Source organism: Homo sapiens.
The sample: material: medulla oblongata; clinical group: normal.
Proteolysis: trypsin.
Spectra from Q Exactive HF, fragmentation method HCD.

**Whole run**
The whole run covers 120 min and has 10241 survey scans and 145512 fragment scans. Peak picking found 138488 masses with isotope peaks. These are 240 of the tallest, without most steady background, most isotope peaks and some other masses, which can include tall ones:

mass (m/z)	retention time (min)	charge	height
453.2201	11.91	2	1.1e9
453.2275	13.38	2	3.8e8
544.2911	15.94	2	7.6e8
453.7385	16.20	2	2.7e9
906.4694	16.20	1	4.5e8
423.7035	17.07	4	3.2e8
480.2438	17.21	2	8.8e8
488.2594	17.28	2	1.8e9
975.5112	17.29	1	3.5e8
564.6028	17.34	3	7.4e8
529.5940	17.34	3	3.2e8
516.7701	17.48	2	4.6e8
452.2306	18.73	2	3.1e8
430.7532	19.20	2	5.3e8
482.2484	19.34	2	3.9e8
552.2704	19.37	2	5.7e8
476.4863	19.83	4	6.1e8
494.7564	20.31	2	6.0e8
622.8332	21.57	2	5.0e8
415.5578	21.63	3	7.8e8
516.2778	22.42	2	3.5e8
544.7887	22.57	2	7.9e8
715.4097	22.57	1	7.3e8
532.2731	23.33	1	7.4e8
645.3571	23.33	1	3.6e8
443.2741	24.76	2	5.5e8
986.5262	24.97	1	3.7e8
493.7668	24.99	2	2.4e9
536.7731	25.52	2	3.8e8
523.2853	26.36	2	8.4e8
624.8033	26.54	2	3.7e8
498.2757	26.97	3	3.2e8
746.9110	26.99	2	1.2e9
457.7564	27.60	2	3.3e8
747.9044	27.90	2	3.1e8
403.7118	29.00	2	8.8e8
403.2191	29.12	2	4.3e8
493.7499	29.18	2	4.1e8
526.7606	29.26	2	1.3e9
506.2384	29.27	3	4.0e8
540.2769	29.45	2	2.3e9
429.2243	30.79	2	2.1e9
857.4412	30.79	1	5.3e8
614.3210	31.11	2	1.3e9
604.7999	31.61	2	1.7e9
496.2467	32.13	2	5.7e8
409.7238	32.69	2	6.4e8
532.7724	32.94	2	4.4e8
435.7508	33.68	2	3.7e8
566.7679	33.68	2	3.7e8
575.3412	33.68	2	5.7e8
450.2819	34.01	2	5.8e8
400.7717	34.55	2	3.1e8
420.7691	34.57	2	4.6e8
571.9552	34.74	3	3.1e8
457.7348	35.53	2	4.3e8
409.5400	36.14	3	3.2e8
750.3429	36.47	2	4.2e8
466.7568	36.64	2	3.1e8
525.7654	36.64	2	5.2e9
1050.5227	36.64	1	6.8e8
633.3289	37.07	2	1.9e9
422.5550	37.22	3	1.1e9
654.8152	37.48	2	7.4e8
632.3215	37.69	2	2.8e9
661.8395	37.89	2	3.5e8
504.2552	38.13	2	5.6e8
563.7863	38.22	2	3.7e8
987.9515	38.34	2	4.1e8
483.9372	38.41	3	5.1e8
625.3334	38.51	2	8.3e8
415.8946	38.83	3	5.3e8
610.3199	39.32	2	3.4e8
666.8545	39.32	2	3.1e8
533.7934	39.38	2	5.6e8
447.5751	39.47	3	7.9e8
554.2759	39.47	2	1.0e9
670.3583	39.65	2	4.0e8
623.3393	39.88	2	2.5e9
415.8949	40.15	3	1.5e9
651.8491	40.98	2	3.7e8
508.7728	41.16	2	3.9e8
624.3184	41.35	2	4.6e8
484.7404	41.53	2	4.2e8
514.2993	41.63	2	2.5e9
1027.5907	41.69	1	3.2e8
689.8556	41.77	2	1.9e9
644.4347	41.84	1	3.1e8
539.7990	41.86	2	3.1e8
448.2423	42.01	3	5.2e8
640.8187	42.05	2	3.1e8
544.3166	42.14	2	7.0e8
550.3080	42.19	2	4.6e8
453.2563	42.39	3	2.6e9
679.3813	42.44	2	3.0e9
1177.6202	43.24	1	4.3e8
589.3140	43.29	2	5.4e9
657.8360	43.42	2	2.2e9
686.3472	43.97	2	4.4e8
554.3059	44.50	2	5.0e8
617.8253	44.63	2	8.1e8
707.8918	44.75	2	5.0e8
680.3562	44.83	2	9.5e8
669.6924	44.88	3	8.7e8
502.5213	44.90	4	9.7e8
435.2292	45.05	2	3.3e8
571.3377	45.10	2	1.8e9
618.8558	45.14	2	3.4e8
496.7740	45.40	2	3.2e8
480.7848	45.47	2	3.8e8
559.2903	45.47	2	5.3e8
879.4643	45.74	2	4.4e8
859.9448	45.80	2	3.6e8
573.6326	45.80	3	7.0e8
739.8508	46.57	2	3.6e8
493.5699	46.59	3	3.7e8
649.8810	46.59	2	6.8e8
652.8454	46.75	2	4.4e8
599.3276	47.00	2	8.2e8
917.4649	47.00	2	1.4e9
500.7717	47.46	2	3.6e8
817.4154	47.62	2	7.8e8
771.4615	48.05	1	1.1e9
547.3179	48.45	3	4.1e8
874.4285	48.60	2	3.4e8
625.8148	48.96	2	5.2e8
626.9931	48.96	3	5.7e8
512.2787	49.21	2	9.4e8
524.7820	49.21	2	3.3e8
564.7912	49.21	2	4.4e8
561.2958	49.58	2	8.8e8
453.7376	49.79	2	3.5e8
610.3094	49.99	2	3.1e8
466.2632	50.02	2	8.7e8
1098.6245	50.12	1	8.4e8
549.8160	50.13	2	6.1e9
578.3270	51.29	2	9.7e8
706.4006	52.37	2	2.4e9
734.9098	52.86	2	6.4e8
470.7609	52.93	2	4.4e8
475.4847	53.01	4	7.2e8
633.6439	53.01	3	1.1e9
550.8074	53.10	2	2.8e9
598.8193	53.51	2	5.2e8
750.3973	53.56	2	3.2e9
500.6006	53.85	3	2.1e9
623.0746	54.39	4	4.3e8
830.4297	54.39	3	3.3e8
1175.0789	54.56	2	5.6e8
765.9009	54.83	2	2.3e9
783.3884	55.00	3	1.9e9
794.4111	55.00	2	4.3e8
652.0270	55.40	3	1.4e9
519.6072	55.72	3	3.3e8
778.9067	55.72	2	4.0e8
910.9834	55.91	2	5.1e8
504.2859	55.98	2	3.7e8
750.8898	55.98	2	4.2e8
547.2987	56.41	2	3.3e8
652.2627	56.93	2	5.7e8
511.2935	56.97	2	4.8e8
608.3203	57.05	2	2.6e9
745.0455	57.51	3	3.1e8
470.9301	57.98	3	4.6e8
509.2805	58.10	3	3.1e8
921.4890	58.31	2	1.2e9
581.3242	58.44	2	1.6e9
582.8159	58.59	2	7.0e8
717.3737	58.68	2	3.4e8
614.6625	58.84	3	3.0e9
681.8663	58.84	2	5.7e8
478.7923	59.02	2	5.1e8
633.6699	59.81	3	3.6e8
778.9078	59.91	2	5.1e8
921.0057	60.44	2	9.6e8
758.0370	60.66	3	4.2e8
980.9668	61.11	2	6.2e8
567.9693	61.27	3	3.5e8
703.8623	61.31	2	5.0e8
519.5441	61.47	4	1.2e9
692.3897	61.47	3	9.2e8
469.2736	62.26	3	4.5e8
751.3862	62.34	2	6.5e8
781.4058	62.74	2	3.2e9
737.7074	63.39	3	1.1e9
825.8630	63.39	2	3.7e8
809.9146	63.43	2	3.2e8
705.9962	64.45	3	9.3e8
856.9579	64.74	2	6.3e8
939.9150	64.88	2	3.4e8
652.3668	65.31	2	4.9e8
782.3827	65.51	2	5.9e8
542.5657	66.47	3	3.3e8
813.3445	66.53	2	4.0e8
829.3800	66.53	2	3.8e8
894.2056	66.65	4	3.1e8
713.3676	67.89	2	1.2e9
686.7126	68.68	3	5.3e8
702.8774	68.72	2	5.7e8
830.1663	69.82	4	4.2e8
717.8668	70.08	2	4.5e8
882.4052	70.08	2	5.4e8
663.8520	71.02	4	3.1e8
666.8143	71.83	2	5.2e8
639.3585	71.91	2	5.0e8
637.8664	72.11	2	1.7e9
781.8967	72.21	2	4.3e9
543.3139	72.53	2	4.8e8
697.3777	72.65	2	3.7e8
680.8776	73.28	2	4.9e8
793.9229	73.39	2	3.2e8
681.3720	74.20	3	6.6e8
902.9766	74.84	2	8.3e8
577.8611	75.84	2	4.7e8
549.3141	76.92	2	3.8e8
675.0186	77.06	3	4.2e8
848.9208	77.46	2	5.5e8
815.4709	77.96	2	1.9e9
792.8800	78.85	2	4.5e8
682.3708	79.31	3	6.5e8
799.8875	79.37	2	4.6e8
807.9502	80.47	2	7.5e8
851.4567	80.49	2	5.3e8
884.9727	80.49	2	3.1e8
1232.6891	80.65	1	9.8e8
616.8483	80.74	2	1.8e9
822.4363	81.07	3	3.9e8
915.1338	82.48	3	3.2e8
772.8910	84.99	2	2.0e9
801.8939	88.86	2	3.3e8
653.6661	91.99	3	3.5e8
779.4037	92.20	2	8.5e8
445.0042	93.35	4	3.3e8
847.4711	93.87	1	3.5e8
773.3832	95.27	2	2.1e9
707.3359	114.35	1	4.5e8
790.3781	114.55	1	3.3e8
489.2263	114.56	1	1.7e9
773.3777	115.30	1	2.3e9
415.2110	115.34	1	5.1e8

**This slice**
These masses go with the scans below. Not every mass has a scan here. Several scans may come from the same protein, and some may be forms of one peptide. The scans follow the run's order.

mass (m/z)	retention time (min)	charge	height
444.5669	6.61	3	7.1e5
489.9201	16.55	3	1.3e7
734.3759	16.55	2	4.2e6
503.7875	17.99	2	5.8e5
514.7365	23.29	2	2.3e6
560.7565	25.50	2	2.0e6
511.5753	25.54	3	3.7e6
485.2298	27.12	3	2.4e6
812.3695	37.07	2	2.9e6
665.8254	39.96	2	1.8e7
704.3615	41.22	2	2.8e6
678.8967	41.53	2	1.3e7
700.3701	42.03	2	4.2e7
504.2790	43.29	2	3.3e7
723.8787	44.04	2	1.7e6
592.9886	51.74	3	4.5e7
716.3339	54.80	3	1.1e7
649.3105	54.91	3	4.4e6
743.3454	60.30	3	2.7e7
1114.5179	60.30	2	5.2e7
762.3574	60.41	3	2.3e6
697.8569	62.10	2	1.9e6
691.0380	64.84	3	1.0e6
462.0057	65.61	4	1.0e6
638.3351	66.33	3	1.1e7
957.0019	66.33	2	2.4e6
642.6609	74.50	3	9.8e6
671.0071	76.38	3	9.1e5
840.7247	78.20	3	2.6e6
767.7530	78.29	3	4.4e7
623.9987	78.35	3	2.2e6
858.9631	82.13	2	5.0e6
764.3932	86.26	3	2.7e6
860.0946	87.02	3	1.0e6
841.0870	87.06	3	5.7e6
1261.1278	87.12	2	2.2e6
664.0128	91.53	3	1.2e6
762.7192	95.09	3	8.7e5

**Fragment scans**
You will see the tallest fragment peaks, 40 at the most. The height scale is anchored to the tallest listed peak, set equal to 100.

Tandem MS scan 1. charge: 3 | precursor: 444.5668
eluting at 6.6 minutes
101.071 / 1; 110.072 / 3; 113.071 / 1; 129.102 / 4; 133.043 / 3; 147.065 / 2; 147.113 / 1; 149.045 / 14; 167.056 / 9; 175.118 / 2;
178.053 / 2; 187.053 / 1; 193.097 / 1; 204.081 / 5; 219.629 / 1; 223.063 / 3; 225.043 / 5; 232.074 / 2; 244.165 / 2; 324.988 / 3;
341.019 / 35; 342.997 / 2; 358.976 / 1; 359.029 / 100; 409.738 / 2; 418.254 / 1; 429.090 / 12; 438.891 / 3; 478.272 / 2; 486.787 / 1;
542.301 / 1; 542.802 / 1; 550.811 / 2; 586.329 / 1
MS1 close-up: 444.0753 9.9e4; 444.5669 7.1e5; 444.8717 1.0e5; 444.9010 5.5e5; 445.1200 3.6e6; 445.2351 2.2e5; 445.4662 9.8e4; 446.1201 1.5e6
Peak labels:
ion	m/z
immonium Q	101.071
immonium H	110.072
a1+	133.043
y1+	175.118
a2+	204.081
b2+	232.074
y7-NH3++	409.738
y7++	418.254
precursor-NH3+++	438.891
y8-NH3++	478.272
y8++	486.787
y9-NH3++	542.301
y9-NH3++ 13C	542.802
y9++	550.811
y10++	586.329
ID: C(cam)AQHGRPPRPR (prob. 0.90)
Protein: Ubiquitin-like modifier-activating enzyme 1 (UBA1, P22314)

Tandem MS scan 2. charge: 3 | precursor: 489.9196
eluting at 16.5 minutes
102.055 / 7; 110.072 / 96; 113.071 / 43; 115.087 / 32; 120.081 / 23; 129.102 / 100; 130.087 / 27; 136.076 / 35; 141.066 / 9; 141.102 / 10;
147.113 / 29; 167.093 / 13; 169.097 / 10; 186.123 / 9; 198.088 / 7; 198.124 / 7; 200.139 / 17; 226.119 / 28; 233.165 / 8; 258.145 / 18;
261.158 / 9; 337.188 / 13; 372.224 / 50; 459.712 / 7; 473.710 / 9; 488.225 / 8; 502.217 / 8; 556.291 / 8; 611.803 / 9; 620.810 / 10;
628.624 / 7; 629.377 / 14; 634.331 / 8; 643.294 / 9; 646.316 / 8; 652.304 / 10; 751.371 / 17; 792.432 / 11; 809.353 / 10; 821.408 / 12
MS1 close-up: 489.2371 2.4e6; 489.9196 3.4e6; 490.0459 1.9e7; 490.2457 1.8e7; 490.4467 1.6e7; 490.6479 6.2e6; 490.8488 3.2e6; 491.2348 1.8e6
Peak labels:
ion	m/z
immonium E	102.055
immonium H	110.072
y1-H2O+	129.102
y1-NH3+	130.087
y1+	147.113
a2+	200.139
y2-H2O+	258.145
y9++	556.291
y10-H2O++	611.803
y10++	620.810
ID: NLEAQHKELEEK (prob. 0.90)
Protein: Septin-7 (SEPTIN7, Q16181)

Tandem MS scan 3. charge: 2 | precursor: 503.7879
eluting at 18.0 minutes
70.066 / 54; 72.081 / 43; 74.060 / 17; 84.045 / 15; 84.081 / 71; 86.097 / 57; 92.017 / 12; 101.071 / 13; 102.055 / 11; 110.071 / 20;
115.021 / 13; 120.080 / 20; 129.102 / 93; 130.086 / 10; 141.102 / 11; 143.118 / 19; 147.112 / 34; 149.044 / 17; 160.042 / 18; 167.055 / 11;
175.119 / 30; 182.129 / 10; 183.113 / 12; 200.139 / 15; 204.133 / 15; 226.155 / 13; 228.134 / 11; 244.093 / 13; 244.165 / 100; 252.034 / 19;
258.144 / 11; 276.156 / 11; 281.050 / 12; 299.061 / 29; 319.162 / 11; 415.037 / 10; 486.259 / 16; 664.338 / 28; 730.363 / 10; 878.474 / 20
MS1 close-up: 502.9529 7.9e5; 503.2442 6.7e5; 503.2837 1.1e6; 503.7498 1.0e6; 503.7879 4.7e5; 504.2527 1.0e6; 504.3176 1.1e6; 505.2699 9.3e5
Peak labels:
ion	m/z
immonium P	70.066
immonium T	74.060
immonium K-NH3	84.081
immonium L/I	86.097
y1+	175.119
b2+	226.155
y8+	878.474
ID: KPAITYGTR (prob. 0.90)
Protein: Beta-Ala-His dipeptidase (CNDP1, Q96KN2)

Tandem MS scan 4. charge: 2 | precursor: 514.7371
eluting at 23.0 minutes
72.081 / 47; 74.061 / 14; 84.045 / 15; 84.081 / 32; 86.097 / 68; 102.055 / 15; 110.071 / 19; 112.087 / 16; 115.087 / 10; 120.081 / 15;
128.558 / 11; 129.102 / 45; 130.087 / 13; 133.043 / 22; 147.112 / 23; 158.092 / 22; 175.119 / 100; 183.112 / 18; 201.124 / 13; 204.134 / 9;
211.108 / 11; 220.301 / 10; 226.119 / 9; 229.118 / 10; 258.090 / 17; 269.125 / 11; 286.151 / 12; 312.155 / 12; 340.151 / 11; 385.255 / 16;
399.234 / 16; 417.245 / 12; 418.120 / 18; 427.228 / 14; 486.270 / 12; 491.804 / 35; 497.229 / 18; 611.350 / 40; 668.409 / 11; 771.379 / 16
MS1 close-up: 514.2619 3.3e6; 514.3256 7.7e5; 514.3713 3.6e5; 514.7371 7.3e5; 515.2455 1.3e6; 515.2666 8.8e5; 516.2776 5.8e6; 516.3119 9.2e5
Peak labels:
ion	m/z
immonium E-H2O	84.045
immonium L/I	86.097
immonium E	102.055
immonium R-NH3	112.087
a1+	133.043
y1-NH3+	158.092
y1+	175.119
b2+	258.090
y3+	385.255
b3+	418.120
y5+	611.350
y6+	771.379
ID: C(cam)PC(cam)PEPLR (prob. 0.98)
Protein: Ubiquitin-conjugating enzyme E2 Z (UBE2Z, Q9H832)

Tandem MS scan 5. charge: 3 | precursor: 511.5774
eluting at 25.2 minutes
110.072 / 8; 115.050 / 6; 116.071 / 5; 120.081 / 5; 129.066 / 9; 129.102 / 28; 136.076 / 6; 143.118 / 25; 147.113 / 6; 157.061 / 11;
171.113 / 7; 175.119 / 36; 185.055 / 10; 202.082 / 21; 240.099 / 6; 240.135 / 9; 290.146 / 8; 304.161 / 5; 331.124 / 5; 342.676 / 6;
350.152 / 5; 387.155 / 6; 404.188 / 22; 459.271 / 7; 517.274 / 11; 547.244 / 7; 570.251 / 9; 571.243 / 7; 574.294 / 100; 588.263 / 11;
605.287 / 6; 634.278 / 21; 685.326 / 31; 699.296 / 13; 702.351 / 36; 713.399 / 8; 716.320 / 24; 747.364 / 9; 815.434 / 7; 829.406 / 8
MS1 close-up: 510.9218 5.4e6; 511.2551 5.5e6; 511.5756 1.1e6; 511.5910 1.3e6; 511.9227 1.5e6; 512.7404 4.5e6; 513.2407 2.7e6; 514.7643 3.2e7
Peak labels:
ion	m/z
a2+	143.118
b2+	171.113
y1+	175.119
y2+	304.161
y4+	547.244
y5+	634.278
y6+	747.364
ID: AVTEQGAELSNEER (prob. 0.90)
Protein: 14-3-3 protein theta (YWHAQ, P27348)
Likely interfering peptide: SNEKEQLQGLNDR (3+, m/z 510.92): b2+ 202.082, y2+ 290.146, b3+ 331.124, y3+ 404.188, y4+ 517.274, y5+ 574.294, b5+ 588.263, y6+ 702.351, b6+ 716.320, y7+ 815.434, b7+ 829.406

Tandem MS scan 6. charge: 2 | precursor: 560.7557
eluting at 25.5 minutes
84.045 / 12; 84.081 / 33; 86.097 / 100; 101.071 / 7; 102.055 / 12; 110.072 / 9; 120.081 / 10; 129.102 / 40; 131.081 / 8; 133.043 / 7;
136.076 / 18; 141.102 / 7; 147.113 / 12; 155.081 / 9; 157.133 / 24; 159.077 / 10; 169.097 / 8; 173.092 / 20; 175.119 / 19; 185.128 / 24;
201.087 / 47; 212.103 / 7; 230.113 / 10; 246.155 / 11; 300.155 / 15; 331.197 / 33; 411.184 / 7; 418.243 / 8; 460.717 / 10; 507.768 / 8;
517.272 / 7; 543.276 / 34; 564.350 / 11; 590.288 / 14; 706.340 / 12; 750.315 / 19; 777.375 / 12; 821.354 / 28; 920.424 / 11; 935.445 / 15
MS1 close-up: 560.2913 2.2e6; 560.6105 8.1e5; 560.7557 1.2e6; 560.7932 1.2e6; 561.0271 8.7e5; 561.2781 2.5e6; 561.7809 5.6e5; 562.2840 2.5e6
Peak labels:
ion	m/z
immonium E-H2O	84.045
immonium K-NH3	84.081
immonium E	102.055
y1-H2O+	129.102
immonium C(cam)	133.043
y1+	147.113
a2+	173.092
b2+	201.087
b3+	300.155
y7++	411.184
y3+	418.243
y8++	460.717
y5+	590.288
y6+	750.315
y7+	821.354
y8+	920.424
ID: AEVAC(cam)GDDRK (prob. 0.99)
Protein: 14-3-3 protein theta (YWHAQ, P27348)

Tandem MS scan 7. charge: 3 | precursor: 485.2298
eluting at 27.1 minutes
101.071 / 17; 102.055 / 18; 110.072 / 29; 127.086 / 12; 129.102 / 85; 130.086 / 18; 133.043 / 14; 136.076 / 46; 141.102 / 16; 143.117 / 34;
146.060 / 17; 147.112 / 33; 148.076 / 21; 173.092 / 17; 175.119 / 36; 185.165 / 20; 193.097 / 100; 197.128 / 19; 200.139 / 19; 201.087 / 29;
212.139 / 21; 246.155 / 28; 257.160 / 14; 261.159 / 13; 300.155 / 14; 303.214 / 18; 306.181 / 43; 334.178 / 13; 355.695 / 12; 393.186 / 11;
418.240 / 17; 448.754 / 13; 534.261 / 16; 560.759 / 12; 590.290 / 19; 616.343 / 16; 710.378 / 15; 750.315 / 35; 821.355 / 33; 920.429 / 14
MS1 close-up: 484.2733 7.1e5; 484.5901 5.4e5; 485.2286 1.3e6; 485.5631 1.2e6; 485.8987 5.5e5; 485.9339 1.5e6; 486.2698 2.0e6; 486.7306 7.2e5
Against scan 6, this peptide measures about 333.17 Da heavier. Recurring here: that scan's y1+, y3+, y5+, y6+, y7+ and y8+. Moved by the same mass: scan 6's b2+ to 534.261 (b4+ here).
Peak labels:
ion	m/z
immonium E	102.055
y1-H2O+	129.102
y1-NH3+	130.086
immonium C(cam)	133.043
immonium Y	136.076
y1+	147.112
internal-AE-CO	173.092
a1+	193.097
internal-AE	201.087
internal-AEV	300.155
y2+	303.214
a2+	306.181
b2+	334.178
y3+	418.240
b4+	534.261
y10++	560.759
y5+	590.290
y6+	750.315
y7+	821.355
y8+	920.429
ID: (cam)-YLAEVAC(cam)GDDRK (prob. 0.70)
Protein: 14-3-3 protein theta (YWHAQ, P27348), if the peptide is right

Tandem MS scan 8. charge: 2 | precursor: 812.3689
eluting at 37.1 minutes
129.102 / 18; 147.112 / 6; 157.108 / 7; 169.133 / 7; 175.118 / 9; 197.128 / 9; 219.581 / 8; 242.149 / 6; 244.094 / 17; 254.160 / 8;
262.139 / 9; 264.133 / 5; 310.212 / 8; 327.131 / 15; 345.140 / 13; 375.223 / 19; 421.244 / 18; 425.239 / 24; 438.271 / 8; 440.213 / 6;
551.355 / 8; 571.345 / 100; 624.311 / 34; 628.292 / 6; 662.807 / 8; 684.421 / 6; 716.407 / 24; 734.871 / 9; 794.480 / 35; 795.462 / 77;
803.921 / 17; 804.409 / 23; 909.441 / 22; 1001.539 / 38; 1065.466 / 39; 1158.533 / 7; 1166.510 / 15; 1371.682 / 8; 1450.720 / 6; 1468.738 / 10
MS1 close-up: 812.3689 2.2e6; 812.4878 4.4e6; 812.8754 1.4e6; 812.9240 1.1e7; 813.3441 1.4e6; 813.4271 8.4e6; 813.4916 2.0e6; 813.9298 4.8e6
Peak labels:
ion	m/z
y1-H2O+	129.102
y1+	147.112
b2+	244.094
b3-H2O+	327.131
b3+	345.140
b4-H2O+	440.213
y8+	1065.466
y9+	1166.510
ID: (cam)-ADTLTPEEC(cam)QQFK (prob. 0.35)
Protein: Septin-7 (SEPTIN7, Q16181), if the peptide is right

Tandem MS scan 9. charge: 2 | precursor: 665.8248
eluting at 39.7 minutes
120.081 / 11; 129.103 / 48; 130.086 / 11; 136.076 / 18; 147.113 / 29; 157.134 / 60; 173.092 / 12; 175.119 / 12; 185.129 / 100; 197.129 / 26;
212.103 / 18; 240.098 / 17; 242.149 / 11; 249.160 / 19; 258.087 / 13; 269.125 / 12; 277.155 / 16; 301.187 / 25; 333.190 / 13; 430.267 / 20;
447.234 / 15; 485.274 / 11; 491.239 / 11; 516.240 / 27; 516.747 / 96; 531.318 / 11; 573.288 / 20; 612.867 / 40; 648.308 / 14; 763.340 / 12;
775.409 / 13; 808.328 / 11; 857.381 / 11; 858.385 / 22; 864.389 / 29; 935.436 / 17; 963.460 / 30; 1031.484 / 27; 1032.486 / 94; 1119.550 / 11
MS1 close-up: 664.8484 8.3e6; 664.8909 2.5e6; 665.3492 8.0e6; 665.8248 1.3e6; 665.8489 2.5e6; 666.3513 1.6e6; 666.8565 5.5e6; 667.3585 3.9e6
Peak labels:
ion	m/z
y1+	175.119
b2+	212.103
b3+	269.125
y6+	763.340
y7+	864.389
y8+	963.460
y10+	1119.550
ID: NPGVVTC(cam)LDEAR (prob. 0.90)
Protein: Ubiquitin-like modifier-activating enzyme 1 (UBA1, P22314)

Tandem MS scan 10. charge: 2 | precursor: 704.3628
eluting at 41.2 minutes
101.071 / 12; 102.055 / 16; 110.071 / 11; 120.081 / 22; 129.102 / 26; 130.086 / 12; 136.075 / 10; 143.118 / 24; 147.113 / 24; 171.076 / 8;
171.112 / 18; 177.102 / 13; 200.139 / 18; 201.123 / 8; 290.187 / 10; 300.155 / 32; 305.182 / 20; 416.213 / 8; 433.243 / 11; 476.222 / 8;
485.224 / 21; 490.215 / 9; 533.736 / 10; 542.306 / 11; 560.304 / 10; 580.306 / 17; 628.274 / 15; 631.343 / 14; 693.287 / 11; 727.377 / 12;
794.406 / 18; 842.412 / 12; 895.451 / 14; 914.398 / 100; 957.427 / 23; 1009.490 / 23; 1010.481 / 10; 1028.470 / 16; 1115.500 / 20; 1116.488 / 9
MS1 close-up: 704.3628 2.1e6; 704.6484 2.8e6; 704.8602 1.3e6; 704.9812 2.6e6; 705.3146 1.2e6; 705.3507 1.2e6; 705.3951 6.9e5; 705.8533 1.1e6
Peak labels:
ion	m/z
immonium Q	101.071
immonium E	102.055
y1-H2O+	129.102
y1-NH3+	130.086
immonium Y	136.075
a2+	143.118
y1+	147.113
b2+	171.112
b3+	300.155
y5+	560.304
y6+	631.343
y7+	794.406
y8+	895.451
y9+	1009.490
ID: LGEVNTYAGDLQK (prob. 0.99)
Protein: Apolipoprotein A-IV (APOA4, P06727)

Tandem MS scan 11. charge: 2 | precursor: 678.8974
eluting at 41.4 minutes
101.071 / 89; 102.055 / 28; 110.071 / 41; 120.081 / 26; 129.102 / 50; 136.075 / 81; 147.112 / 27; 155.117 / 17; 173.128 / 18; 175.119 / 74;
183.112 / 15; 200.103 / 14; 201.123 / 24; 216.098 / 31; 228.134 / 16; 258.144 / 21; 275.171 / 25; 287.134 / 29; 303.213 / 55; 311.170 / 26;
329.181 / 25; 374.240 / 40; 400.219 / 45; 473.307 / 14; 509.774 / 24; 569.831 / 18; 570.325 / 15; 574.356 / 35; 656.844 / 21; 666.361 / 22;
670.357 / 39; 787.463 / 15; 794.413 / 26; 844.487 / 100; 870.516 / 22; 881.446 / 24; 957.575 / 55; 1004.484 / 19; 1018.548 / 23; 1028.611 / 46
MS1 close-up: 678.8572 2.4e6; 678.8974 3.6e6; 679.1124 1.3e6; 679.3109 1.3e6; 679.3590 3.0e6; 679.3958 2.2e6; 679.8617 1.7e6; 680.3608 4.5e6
Peak labels:
ion	m/z
immonium Q	101.071
y1-H2O+	129.102
y1+	147.112
a2+	173.128
b2-H2O+	183.112
internal-QA	200.103
b2+	201.123
internal-SQ	216.098
internal-VQ	228.134
y2-NH3+	258.144
y2+	275.171
internal-SQA	287.134
b3-H2O+	311.170
b3+	329.181
y3+	374.240
b4+	400.219
y4+	473.307
y11-H2O++	569.831
b6+	570.325
y5+	574.356
b7-H2O+	666.361
y7+	787.463
y8+	844.487
y9+	957.575
y10+	1028.611
ID: LSQALGNVTVVQK (prob. 0.99)
Protein: ATP-dependent (S)-NAD(P)H-hydrate dehydratase (NAXD, Q8IW45)

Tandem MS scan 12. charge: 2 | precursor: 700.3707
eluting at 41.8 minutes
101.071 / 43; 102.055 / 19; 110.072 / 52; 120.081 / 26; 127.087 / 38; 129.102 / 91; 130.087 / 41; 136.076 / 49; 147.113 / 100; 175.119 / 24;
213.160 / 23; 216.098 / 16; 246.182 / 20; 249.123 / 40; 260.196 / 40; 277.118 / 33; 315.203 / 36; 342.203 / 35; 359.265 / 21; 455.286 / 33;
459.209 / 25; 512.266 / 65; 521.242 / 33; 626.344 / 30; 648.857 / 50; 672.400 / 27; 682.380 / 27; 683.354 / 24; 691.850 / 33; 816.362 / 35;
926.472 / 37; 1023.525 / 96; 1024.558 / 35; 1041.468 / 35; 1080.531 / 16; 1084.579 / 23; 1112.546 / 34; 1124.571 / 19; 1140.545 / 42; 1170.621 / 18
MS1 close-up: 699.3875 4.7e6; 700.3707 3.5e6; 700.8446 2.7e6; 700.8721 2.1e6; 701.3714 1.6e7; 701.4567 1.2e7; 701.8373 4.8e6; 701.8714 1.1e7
Peak labels:
ion	m/z
a1+	101.071
immonium F	120.081
y1-H2O+	129.102
y1-NH3+	130.087
y1+	147.113
a2+	216.098
y2+	260.196
y3+	359.265
b9++	521.242
precursor-NH3++	691.850
b7+	816.362
b9+	1041.468
a10+	1112.546
b10+	1140.545
ID: (cam)-ADDGRPFPQVIK (prob. 0.30)
Protein: Fructose-bisphosphate aldolase A (ALDOA, P04075), if the peptide is right

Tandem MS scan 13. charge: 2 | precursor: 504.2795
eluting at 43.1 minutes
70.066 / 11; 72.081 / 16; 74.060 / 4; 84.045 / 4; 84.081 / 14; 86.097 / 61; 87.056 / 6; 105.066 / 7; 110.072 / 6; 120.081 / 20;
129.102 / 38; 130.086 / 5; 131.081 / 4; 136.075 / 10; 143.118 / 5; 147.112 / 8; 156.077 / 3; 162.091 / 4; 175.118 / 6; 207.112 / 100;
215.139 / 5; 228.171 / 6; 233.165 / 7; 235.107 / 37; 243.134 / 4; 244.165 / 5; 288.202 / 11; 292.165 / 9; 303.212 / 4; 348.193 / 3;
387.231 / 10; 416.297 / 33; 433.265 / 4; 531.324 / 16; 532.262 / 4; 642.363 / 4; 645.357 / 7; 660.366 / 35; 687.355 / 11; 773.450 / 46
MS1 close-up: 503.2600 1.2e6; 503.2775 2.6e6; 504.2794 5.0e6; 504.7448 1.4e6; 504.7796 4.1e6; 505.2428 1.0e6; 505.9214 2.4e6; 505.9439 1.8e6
Peak labels:
ion	m/z
immonium E-H2O	84.045
immonium K-NH3	84.081
immonium L/I	86.097
immonium F	120.081
y1-H2O+	129.102
y1-NH3+	130.086
y1+	147.112
a2+	207.112
internal-LE-CO	215.139
b2+	235.107
internal-LE	243.134
y2+	303.212
b3+	348.193
y6++	387.231
y3+	416.297
y4+	531.324
y5+	660.366
y6+	773.450
ID: SFLEDIRK (prob. 0.90)
Protein: 6-phosphogluconate dehydrogenase, decarboxylating (PGD, P52209)

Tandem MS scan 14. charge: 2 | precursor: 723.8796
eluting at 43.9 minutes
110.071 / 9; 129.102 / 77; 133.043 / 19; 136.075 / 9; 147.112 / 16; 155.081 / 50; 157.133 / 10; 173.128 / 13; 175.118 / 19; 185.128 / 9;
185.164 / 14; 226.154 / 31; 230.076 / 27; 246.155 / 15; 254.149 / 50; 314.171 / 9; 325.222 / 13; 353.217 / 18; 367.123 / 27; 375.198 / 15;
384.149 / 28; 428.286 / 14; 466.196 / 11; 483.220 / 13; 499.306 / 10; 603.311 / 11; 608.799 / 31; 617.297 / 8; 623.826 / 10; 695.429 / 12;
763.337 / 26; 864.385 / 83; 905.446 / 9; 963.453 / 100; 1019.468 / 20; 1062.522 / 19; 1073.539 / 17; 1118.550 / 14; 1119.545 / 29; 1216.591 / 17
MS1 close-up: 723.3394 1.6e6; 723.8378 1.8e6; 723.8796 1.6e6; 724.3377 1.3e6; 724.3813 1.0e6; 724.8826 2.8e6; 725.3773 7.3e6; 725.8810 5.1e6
Peak labels:
ion	m/z
y1-H2O+	129.102
immonium C(cam)	133.043
y1+	147.112
a2+	173.128
b4+	428.286
y12++	623.826
y11+	1118.550
ID: SLKVDC(cam)AN(deam)GIGALK (prob. 0.60)
Protein: Phosphoacetylglucosamine mutase (PGM3, O95394), if the peptide is right

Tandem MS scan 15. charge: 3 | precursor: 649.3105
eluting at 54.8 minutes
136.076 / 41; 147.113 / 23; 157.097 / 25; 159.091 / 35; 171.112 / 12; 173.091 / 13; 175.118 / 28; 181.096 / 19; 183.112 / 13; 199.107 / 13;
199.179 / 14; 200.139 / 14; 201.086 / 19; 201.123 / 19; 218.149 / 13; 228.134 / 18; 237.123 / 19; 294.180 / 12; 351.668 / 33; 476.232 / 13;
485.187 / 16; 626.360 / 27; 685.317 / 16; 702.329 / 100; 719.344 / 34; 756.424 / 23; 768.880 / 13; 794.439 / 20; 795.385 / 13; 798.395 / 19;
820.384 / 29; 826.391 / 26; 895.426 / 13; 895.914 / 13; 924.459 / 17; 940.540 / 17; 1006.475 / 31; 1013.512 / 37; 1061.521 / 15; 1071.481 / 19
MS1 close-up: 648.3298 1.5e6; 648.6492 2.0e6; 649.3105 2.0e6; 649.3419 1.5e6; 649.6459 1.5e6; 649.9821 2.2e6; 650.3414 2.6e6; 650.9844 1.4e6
Peak labels:
ion	m/z
b2+	157.097
y1+	175.118
a3+	200.139
b3+	228.134
y7+	924.459
y8+	1061.521
ID: GVAEVENGEHC(cam)DFTILR (prob. 0.85)
Protein: Septin-7 (SEPTIN7, Q16181)

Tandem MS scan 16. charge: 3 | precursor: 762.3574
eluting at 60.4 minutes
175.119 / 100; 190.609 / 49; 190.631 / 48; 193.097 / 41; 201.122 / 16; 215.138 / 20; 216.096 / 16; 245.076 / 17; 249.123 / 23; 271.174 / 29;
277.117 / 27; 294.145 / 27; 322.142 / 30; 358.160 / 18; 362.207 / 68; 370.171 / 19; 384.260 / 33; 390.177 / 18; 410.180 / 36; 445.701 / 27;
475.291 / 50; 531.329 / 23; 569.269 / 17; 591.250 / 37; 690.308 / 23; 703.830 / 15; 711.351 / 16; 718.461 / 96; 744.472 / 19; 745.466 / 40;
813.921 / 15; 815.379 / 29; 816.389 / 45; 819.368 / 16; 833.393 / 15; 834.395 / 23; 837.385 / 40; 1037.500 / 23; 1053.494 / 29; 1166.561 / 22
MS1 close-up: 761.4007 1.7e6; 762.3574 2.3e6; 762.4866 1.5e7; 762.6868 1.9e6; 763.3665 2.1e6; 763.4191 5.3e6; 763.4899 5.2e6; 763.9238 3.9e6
Peak labels:
ion	m/z
a1+	193.097
a2+	294.145
b2+	322.142
internal-PSGQ	370.171
y3+	390.177
internal-SNHA	410.180
y5+	591.250
y6+	690.308
b8+	819.368
y7+	837.385
y9+	1037.500
y10+	1166.561
ID: (cam)-YTPSGQAGAAASESLFVSNHAY (prob. 0.35)
Protein: Fructose-bisphosphate aldolase A (ALDOA, P04075), if the peptide is right

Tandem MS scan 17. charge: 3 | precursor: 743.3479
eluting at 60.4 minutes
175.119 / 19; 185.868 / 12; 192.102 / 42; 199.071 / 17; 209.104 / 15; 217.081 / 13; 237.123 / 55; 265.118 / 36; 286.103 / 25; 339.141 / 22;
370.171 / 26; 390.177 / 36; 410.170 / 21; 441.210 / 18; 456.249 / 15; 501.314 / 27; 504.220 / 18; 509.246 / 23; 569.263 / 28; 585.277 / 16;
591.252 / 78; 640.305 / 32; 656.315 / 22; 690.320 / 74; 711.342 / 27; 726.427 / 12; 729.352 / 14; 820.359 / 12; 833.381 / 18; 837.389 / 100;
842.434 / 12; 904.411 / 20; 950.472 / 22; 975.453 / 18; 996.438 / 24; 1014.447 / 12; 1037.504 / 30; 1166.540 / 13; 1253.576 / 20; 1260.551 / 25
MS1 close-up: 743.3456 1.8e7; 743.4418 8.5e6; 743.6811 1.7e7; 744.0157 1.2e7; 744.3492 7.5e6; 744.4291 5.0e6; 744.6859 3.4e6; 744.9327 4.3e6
Peak labels:
ion	m/z
internal-SE-H2O	199.071
internal-HA	209.104
internal-SE	217.081
a2+	237.123
b2+	265.118
internal-SNH	339.141
internal-PSGQ	370.171
y3+	390.177
internal-PSGQA	441.210
y4+	504.220
y5+	591.252
y6+	690.320
y7-NH3+	820.359
b9+	833.381
y7+	837.389
b10+	904.411
y8+	950.472
b11+	975.453
y9+	1037.504
y10+	1166.540
y11+	1253.576
b14-H2O+	1260.551
ID: YTPSGQAGAAASESLFVSNHAY (prob. 0.99)
Protein: Fructose-bisphosphate aldolase A (ALDOA, P04075)

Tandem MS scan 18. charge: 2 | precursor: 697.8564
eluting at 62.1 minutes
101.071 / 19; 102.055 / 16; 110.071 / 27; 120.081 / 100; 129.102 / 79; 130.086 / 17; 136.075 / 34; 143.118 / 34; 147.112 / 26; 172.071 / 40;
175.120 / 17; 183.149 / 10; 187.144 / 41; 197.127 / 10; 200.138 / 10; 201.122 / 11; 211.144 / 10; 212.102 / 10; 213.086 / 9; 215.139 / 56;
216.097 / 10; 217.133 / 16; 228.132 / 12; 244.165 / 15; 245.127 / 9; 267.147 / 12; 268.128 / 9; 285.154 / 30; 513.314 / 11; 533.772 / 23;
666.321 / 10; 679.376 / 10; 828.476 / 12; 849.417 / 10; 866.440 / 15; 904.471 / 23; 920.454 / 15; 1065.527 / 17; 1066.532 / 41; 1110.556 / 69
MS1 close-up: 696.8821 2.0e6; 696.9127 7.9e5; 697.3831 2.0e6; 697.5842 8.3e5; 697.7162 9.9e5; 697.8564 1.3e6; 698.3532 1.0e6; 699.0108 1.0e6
Peak labels:
ion	m/z
immonium F	120.081
immonium Y	136.075
b2+	172.071
y1+	175.120
b3-H2O+	267.147
b3-NH3+	268.128
b3+	285.154
y5+	666.321
y7-NH3+	849.417
y7+	866.440
y9+	1110.556
ID: NGIPFTVYDNVR (prob. 0.90)
Protein: Hydroxyacid-oxoacid transhydrogenase, mitochondrial (ADHFE1, Q8IWW8)

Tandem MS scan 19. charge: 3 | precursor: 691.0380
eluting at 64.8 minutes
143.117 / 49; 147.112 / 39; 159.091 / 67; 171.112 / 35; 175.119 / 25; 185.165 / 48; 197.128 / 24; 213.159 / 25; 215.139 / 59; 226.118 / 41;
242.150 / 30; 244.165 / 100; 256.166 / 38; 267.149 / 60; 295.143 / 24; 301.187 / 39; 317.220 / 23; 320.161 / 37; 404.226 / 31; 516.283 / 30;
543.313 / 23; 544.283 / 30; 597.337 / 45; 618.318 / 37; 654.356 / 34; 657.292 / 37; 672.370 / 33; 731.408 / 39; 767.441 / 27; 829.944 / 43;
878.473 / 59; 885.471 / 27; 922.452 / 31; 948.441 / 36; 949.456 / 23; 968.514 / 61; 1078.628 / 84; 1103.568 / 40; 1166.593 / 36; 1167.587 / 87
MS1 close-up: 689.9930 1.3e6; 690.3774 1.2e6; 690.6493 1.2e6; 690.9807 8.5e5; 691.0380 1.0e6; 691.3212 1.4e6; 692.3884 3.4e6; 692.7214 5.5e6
Peak labels:
ion	m/z
y1+	175.119
y4+	404.226
y6+	618.318
b5+	654.356
y7+	731.408
b6+	767.441
y8+	878.473
b8+	968.514
ID: (cam)-RPTELLSNPQFIVDGATR (prob. 0.25)
Protein: Calpain-1 catalytic subunit (CAPN1, P07384), if the peptide is right

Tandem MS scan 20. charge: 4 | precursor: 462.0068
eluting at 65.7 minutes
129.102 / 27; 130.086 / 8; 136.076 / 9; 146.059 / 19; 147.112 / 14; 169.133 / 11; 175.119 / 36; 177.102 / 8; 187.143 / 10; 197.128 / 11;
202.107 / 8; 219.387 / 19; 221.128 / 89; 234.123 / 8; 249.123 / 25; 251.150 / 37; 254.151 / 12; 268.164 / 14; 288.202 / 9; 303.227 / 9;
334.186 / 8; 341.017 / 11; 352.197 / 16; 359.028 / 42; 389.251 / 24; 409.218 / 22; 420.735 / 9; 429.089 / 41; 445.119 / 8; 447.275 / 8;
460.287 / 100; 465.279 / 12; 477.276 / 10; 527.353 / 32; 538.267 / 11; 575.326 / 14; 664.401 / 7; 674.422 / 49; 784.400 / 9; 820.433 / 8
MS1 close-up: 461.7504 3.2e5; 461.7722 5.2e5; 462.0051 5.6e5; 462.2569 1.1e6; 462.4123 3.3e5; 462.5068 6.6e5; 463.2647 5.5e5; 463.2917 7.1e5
Peak labels:
ion	m/z
y1+	175.119
b2+	251.150
y2+	288.202
b3-H2O+	334.186
b3+	352.197
y3+	389.251
b4-H2O+	447.275
y4+	460.287
b4+	465.279
b7+	784.400
y7+	820.433
ID: LHTLFGDKLC(cam)TVATLR (prob. 0.99)
Protein: Albumin (ALB, P02768)

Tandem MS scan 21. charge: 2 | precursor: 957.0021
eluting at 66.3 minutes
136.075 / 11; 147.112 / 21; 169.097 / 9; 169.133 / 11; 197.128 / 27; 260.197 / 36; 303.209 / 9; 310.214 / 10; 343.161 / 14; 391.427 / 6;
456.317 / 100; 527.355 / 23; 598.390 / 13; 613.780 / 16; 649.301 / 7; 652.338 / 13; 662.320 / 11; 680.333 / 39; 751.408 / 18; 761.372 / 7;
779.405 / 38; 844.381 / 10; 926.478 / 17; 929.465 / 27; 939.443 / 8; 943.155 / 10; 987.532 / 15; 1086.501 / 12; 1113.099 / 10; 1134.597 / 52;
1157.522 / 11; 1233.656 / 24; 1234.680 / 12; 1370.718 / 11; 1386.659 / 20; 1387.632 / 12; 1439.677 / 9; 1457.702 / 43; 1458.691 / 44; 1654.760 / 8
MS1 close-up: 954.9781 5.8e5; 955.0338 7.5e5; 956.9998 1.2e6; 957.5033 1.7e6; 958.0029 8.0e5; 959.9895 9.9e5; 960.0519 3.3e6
Peak labels:
ion	m/z
y1+	147.112
internal-AP	169.097
internal-PV-CO	169.133
internal-PV	197.128
y2+	260.197
internal-PVI	310.214
b4+	343.161
y4+	456.317
y5+	527.355
y6+	598.390
b12-H2O++	613.780
b13-H2O++	649.301
a7+	652.338
b7-H2O+	662.320
b7+	680.333
a8+	751.408
b8+	779.405
b9+	926.478
y10+	987.532
b10+	1086.501
y11+	1134.597
b11+	1157.522
y12+	1233.656
y13+	1370.718
b14+	1386.659
b15-H2O+	1439.677
b15+	1457.702
ID: VGADLSHVFC(cam)ASAAAPVIK (prob. 0.99)
Protein: ATP-dependent (S)-NAD(P)H-hydrate dehydratase (NAXD, Q8IW45)

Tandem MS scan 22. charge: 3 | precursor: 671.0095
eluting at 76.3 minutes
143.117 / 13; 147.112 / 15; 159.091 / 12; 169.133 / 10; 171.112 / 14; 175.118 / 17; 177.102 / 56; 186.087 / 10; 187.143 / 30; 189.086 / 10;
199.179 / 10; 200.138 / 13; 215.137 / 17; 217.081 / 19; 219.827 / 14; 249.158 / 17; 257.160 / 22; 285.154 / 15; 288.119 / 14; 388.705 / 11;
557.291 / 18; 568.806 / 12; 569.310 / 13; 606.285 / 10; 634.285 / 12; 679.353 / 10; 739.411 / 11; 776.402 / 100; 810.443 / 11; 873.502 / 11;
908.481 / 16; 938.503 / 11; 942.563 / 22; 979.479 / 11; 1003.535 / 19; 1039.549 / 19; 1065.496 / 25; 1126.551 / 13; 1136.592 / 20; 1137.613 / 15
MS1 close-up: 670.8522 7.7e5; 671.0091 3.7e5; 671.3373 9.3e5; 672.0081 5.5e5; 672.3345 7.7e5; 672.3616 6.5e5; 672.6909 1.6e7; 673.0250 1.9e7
Peak labels:
ion	m/z
y1+	175.118
a2+	257.160
b2+	285.154
y6++	388.705
a5+	606.285
b5+	634.285
y5+	679.353
y6+	776.402
y8+	1003.535
ID: (cam)-NLEGYVGFANLPNQVYR (prob. 0.35)
Protein: Septin-7 (SEPTIN7, Q16181), if the peptide is right

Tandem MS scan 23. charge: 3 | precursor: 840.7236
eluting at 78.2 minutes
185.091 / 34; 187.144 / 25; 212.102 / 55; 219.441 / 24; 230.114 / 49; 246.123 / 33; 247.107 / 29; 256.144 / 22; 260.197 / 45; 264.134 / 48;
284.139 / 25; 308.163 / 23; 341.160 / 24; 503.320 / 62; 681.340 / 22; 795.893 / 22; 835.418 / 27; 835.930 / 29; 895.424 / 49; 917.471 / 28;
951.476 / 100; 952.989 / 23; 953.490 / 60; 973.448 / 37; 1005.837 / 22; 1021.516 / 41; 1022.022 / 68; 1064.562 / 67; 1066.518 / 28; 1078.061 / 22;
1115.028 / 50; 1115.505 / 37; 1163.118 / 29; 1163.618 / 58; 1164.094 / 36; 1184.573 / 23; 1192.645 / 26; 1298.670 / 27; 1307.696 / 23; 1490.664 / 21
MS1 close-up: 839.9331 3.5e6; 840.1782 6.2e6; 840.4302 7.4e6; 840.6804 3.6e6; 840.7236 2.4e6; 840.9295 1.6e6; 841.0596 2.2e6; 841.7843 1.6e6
Peak labels:
ion	m/z
a2+	264.134
y15++	895.424
y17++	973.448
y18++	1066.518
y19++	1115.028
y12+	1490.664
ID: QYPWGVAEVENGEHC(cam)DFTILR (prob. 0.90)
Protein: Septin-7 (SEPTIN7, Q16181)
Likely interfering peptide: QTIGNSC(cam)GTIGLIHAVANNQDKLGFEDGSVLK (4+, m/z 839.93): b2+ 230.114, y2+ 260.197, y5+ 503.320, y9+ 951.476, y10+ 1064.562, y12+ 1307.696

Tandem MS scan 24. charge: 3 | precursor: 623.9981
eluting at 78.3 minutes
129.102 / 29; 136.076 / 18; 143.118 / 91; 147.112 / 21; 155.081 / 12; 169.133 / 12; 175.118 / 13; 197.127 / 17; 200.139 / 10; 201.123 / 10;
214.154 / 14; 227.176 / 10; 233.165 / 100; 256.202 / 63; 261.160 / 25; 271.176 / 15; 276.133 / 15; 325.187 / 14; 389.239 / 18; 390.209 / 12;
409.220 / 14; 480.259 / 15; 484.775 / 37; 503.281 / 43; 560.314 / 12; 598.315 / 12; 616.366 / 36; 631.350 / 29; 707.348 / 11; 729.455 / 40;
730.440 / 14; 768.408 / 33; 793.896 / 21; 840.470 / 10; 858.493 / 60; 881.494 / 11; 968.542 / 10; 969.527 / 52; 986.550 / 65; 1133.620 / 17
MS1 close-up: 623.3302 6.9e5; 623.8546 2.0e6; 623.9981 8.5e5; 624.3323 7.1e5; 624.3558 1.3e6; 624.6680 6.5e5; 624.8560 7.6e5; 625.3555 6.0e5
Peak labels:
ion	m/z
immonium Y	136.076
a1+	143.118
y1+	175.118
a2+	256.202
y4+	390.209
y6+	560.314
y12++	598.315
y7+	631.350
y8+	768.408
y15++	793.896
y9+	881.494
ID: (cam)-LLYDLADQLHAAVGASR (prob. 0.70)
Protein: Electron transfer flavoprotein subunit alpha, mitochondrial (ETFA, P13804), if the peptide is right

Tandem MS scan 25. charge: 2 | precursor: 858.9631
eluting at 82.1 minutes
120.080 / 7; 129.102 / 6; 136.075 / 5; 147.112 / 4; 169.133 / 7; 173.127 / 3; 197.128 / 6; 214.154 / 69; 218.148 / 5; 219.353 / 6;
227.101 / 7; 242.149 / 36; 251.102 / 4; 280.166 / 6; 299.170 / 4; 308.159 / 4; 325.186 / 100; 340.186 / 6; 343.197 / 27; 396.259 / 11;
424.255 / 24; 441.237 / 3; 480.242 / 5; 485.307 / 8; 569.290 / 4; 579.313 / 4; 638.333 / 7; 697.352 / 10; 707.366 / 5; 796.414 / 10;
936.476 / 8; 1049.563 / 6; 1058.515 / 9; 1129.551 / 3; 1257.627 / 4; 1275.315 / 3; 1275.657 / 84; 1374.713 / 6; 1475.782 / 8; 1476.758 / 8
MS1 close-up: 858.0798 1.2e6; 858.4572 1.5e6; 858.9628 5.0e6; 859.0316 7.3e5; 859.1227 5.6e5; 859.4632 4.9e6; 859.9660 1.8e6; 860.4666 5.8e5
Peak labels:
ion	m/z
immonium F	120.080
y1-H2O+	129.102
y1+	147.112
internal-VP-CO	169.133
internal-VP	197.128
a2+	214.154
y2+	218.148
internal-PE	227.101
b2+	242.149
b3-H2O+	325.186
internal-PEL	340.186
b3+	343.197
b4-H2O+	424.255
internal-PELT	441.237
y4+	480.242
internal-PELTQ	569.290
y5+	579.313
y11++	638.333
internal-PELTQQ	697.352
y6+	707.366
y8+	936.476
y9+	1049.563
y11-H2O+	1257.627
y11+	1275.657
y12+	1374.713
y13+	1475.782
ID: (cam)-ALTVPELTQQVFDAK (prob. 0.70)
Protein: Tubulin beta chain (TUBB, P07437), if the peptide is right

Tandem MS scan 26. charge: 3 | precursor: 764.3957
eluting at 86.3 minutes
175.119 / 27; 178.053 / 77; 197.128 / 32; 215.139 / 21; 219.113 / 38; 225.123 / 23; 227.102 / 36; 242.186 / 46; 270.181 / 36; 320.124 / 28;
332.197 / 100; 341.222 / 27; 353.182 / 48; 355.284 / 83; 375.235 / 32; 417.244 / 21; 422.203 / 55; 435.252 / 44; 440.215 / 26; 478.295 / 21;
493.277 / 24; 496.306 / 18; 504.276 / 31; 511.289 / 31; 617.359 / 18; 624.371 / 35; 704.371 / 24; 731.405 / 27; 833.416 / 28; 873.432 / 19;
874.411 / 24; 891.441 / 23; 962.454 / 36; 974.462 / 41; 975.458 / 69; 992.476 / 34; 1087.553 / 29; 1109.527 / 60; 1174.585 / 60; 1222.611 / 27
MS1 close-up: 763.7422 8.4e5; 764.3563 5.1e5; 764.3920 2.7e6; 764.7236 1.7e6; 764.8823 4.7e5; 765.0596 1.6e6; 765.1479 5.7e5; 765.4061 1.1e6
Peak labels:
ion	m/z
a2+	242.186
b2+	270.181
b3+	341.222
y4+	417.244
b5-H2O+	511.289
b6-H2O+	624.371
y6+	704.371
y7+	833.416
y15-NH3++	873.432
y8+	962.454
y9+	1109.527
y10+	1222.611
ID: (cam)-IVASTLSNPELFEEWTGNVK (prob. 0.35)
Protein: Aspartate aminotransferase, cytoplasmic (GOT1, P17174), if the peptide is right

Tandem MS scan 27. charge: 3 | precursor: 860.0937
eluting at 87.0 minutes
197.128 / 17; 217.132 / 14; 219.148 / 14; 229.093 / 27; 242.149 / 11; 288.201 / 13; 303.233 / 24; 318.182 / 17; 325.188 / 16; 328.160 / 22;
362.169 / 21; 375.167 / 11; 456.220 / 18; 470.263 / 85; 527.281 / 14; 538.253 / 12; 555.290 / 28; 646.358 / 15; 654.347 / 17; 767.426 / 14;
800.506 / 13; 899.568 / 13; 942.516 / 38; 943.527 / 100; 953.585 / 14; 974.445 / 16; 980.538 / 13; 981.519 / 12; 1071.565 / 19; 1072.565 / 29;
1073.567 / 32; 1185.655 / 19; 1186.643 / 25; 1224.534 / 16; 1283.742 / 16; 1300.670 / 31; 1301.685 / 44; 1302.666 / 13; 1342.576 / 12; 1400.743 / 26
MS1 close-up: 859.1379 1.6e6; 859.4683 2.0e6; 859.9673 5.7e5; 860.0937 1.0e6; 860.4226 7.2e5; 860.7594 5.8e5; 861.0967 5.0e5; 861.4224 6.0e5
Peak labels:
ion	m/z
b2+	229.093
b3+	328.160
b4+	456.220
y4+	470.263
b5-NH3+	538.253
b5+	555.290
b6+	654.347
b7+	767.426
y9+	974.445
y11+	1224.534
ID: (cam)-GNVQVVIPFLTESYSSSQDPPEK (prob. 0.35)
Protein: Ubiquitin-like modifier-activating enzyme 1 (UBA1, P22314), if the peptide is right

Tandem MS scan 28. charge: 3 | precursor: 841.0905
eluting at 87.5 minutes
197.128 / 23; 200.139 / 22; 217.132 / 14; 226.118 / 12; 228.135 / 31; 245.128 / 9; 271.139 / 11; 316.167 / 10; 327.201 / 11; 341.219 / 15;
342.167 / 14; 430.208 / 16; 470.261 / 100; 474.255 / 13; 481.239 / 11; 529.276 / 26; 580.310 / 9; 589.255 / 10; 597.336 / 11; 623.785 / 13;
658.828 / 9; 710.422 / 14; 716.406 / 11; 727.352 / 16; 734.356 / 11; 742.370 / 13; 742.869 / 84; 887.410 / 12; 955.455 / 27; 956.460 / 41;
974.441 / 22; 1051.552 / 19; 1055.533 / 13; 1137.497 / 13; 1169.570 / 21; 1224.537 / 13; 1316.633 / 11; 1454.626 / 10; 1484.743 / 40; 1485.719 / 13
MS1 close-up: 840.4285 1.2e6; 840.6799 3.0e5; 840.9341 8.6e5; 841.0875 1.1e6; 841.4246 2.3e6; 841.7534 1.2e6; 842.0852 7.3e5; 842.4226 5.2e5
Peak labels:
ion	m/z
b3+	271.139
internal-VQV	327.201
y4+	470.261
b5-NH3+	481.239
b6-NH3+	580.310
b6+	597.336
b7+	710.422
y8+	887.410
y9+	974.441
y10+	1137.497
y11+	1224.537
y13+	1454.626
ID: GNVQVVIPFLTESYSSSQDPPEK (prob. 0.90)
Protein: Ubiquitin-like modifier-activating enzyme 1 (UBA1, P22314)

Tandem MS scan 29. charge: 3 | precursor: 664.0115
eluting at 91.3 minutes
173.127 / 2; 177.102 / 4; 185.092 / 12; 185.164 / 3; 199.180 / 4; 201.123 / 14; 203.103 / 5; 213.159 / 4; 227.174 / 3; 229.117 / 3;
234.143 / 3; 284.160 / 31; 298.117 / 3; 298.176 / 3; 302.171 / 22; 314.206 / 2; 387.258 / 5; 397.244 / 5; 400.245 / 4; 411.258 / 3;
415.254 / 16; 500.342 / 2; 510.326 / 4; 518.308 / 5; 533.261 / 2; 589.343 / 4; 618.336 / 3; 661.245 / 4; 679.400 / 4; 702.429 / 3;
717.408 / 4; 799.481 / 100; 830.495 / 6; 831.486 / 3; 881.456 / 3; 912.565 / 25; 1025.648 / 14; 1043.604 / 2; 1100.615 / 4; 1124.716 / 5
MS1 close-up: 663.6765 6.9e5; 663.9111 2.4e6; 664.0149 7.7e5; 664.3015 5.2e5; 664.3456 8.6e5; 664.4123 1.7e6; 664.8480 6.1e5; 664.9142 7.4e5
Peak labels:
ion	m/z
a2+	201.123
b2+	229.117
y2+	234.143
y12++	679.400
ID: DLC(cam)QDPTIKELESIISK selected as M+1 (prob. 0.40)
Protein: ADP-ribosyl cyclase/cyclic ADP-ribose hydrolase 1 (CD38, P28907), if the peptide is right

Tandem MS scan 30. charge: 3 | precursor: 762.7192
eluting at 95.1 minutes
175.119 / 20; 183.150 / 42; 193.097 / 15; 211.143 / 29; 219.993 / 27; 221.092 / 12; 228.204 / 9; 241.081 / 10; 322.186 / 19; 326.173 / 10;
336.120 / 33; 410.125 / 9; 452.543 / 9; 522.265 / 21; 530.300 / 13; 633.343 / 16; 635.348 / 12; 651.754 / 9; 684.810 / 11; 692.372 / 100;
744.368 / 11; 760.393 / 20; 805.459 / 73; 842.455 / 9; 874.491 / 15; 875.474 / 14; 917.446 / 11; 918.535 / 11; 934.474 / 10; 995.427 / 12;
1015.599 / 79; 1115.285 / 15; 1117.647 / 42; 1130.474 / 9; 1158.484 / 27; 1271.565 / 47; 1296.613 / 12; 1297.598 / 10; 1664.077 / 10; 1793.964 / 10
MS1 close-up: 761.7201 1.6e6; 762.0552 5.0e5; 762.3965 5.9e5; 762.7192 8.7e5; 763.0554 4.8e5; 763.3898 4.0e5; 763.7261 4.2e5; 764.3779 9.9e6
Peak labels:
ion	m/z
y1+	175.119
internal-LP-CO	183.150
internal-LP	211.143
y2+	322.186
y4+	522.265
y5+	635.348
b12++	684.810
y6+	692.372
y7+	805.459
y8+	918.535
b9+	995.427
y9+	1015.599
b10+	1158.484
b11+	1271.565
ID: ANDNSLNHEYLPILGLAEFR (prob. 0.99)
Protein: Aspartate aminotransferase, cytoplasmic (GOT1, P17174)

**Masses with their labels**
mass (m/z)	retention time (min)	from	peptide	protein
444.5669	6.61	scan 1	C(cam)AQHGRPPRPR	UBA1
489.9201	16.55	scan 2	NLEAQHKELEEK	SEPTIN7
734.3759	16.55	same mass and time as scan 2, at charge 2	NLEAQHKELEEK	SEPTIN7
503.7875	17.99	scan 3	KPAITYGTR	CNDP1
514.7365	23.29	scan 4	C(cam)PC(cam)PEPLR	UBE2Z
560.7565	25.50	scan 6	AEVAC(cam)GDDRK	YWHAQ
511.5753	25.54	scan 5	AVTEQGAELSNEER	YWHAQ
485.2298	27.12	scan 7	(cam)-YLAEVAC(cam)GDDRK (uncertain)	YWHAQ, if the peptide is right
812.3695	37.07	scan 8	(cam)-ADTLTPEEC(cam)QQFK (only a guess)	SEPTIN7, if the peptide is right
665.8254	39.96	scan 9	NPGVVTC(cam)LDEAR	UBA1
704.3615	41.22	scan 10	LGEVNTYAGDLQK	APOA4
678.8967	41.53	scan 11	LSQALGNVTVVQK	NAXD
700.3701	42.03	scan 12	(cam)-ADDGRPFPQVIK (only a guess)	ALDOA, if the peptide is right
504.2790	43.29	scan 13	SFLEDIRK	PGD
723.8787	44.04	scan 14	SLKVDC(cam)AN(deam)GIGALK (uncertain)	PGM3, if the peptide is right
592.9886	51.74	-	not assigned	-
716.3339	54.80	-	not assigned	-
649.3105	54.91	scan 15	GVAEVENGEHC(cam)DFTILR	SEPTIN7
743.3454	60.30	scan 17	YTPSGQAGAAASESLFVSNHAY	ALDOA
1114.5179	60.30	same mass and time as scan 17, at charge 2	YTPSGQAGAAASESLFVSNHAY	ALDOA
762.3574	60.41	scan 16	(cam)-YTPSGQAGAAASESLFVSNHAY (only a guess)	ALDOA, if the peptide is right
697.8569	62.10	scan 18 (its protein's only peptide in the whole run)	NGIPFTVYDNVR	ADHFE1 (rests on one peptide)
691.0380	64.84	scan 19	(cam)-RPTELLSNPQFIVDGATR (only a guess)	CAPN1, if the peptide is right
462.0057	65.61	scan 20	LHTLFGDKLC(cam)TVATLR	ALB
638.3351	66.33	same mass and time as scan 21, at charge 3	VGADLSHVFC(cam)ASAAAPVIK	NAXD
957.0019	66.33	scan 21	VGADLSHVFC(cam)ASAAAPVIK	NAXD
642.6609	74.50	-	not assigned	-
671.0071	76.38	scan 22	(cam)-NLEGYVGFANLPNQVYR (only a guess)	SEPTIN7, if the peptide is right
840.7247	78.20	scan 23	QYPWGVAEVENGEHC(cam)DFTILR	SEPTIN7
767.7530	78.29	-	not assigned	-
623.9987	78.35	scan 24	(cam)-LLYDLADQLHAAVGASR (uncertain)	ETFA, if the peptide is right
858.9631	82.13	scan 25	(cam)-ALTVPELTQQVFDAK (uncertain)	TUBB, if the peptide is right
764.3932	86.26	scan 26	(cam)-IVASTLSNPELFEEWTGNVK (only a guess)	GOT1, if the peptide is right
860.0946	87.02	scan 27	(cam)-GNVQVVIPFLTESYSSSQDPPEK (only a guess)	UBA1, if the peptide is right
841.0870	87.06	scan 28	GNVQVVIPFLTESYSSSQDPPEK	UBA1
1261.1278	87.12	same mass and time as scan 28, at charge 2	GNVQVVIPFLTESYSSSQDPPEK	UBA1
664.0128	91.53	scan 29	DLC(cam)QDPTIKELESIISK selected as M+1 (only a guess)	CD38, if the peptide is right
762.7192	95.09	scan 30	ANDNSLNHEYLPILGLAEFR	GOT1

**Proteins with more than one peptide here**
- Scans 1, 9 and 28: 3 peptides of Ubiquitin-like modifier-activating enzyme 1 (UBA1, P22314). These scans cover residues 228-239, 340-350 and 605-627 of its 1058 residues. Scan 27 may belong here too.
- Scans 2, 15 and 23: 3 peptides of Septin-7 (SEPTIN7, Q16181). These scans cover residues 266-286 and 389-400 of its 437 residues. Scans 8 and 22 may belong here too.
- Scans 5 and 6: 2 peptides of 14-3-3 protein theta (YWHAQ, P27348). These scans cover residues 28-41 and 130-139 of its 245 residues. Scan 7 may belong here too.
- Scans 11 and 21: 2 peptides of ATP-dependent (S)-NAD(P)H-hydrate dehydratase (NAXD, Q8IW45). These scans cover residues 99-117 and 234-246 of its 347 residues.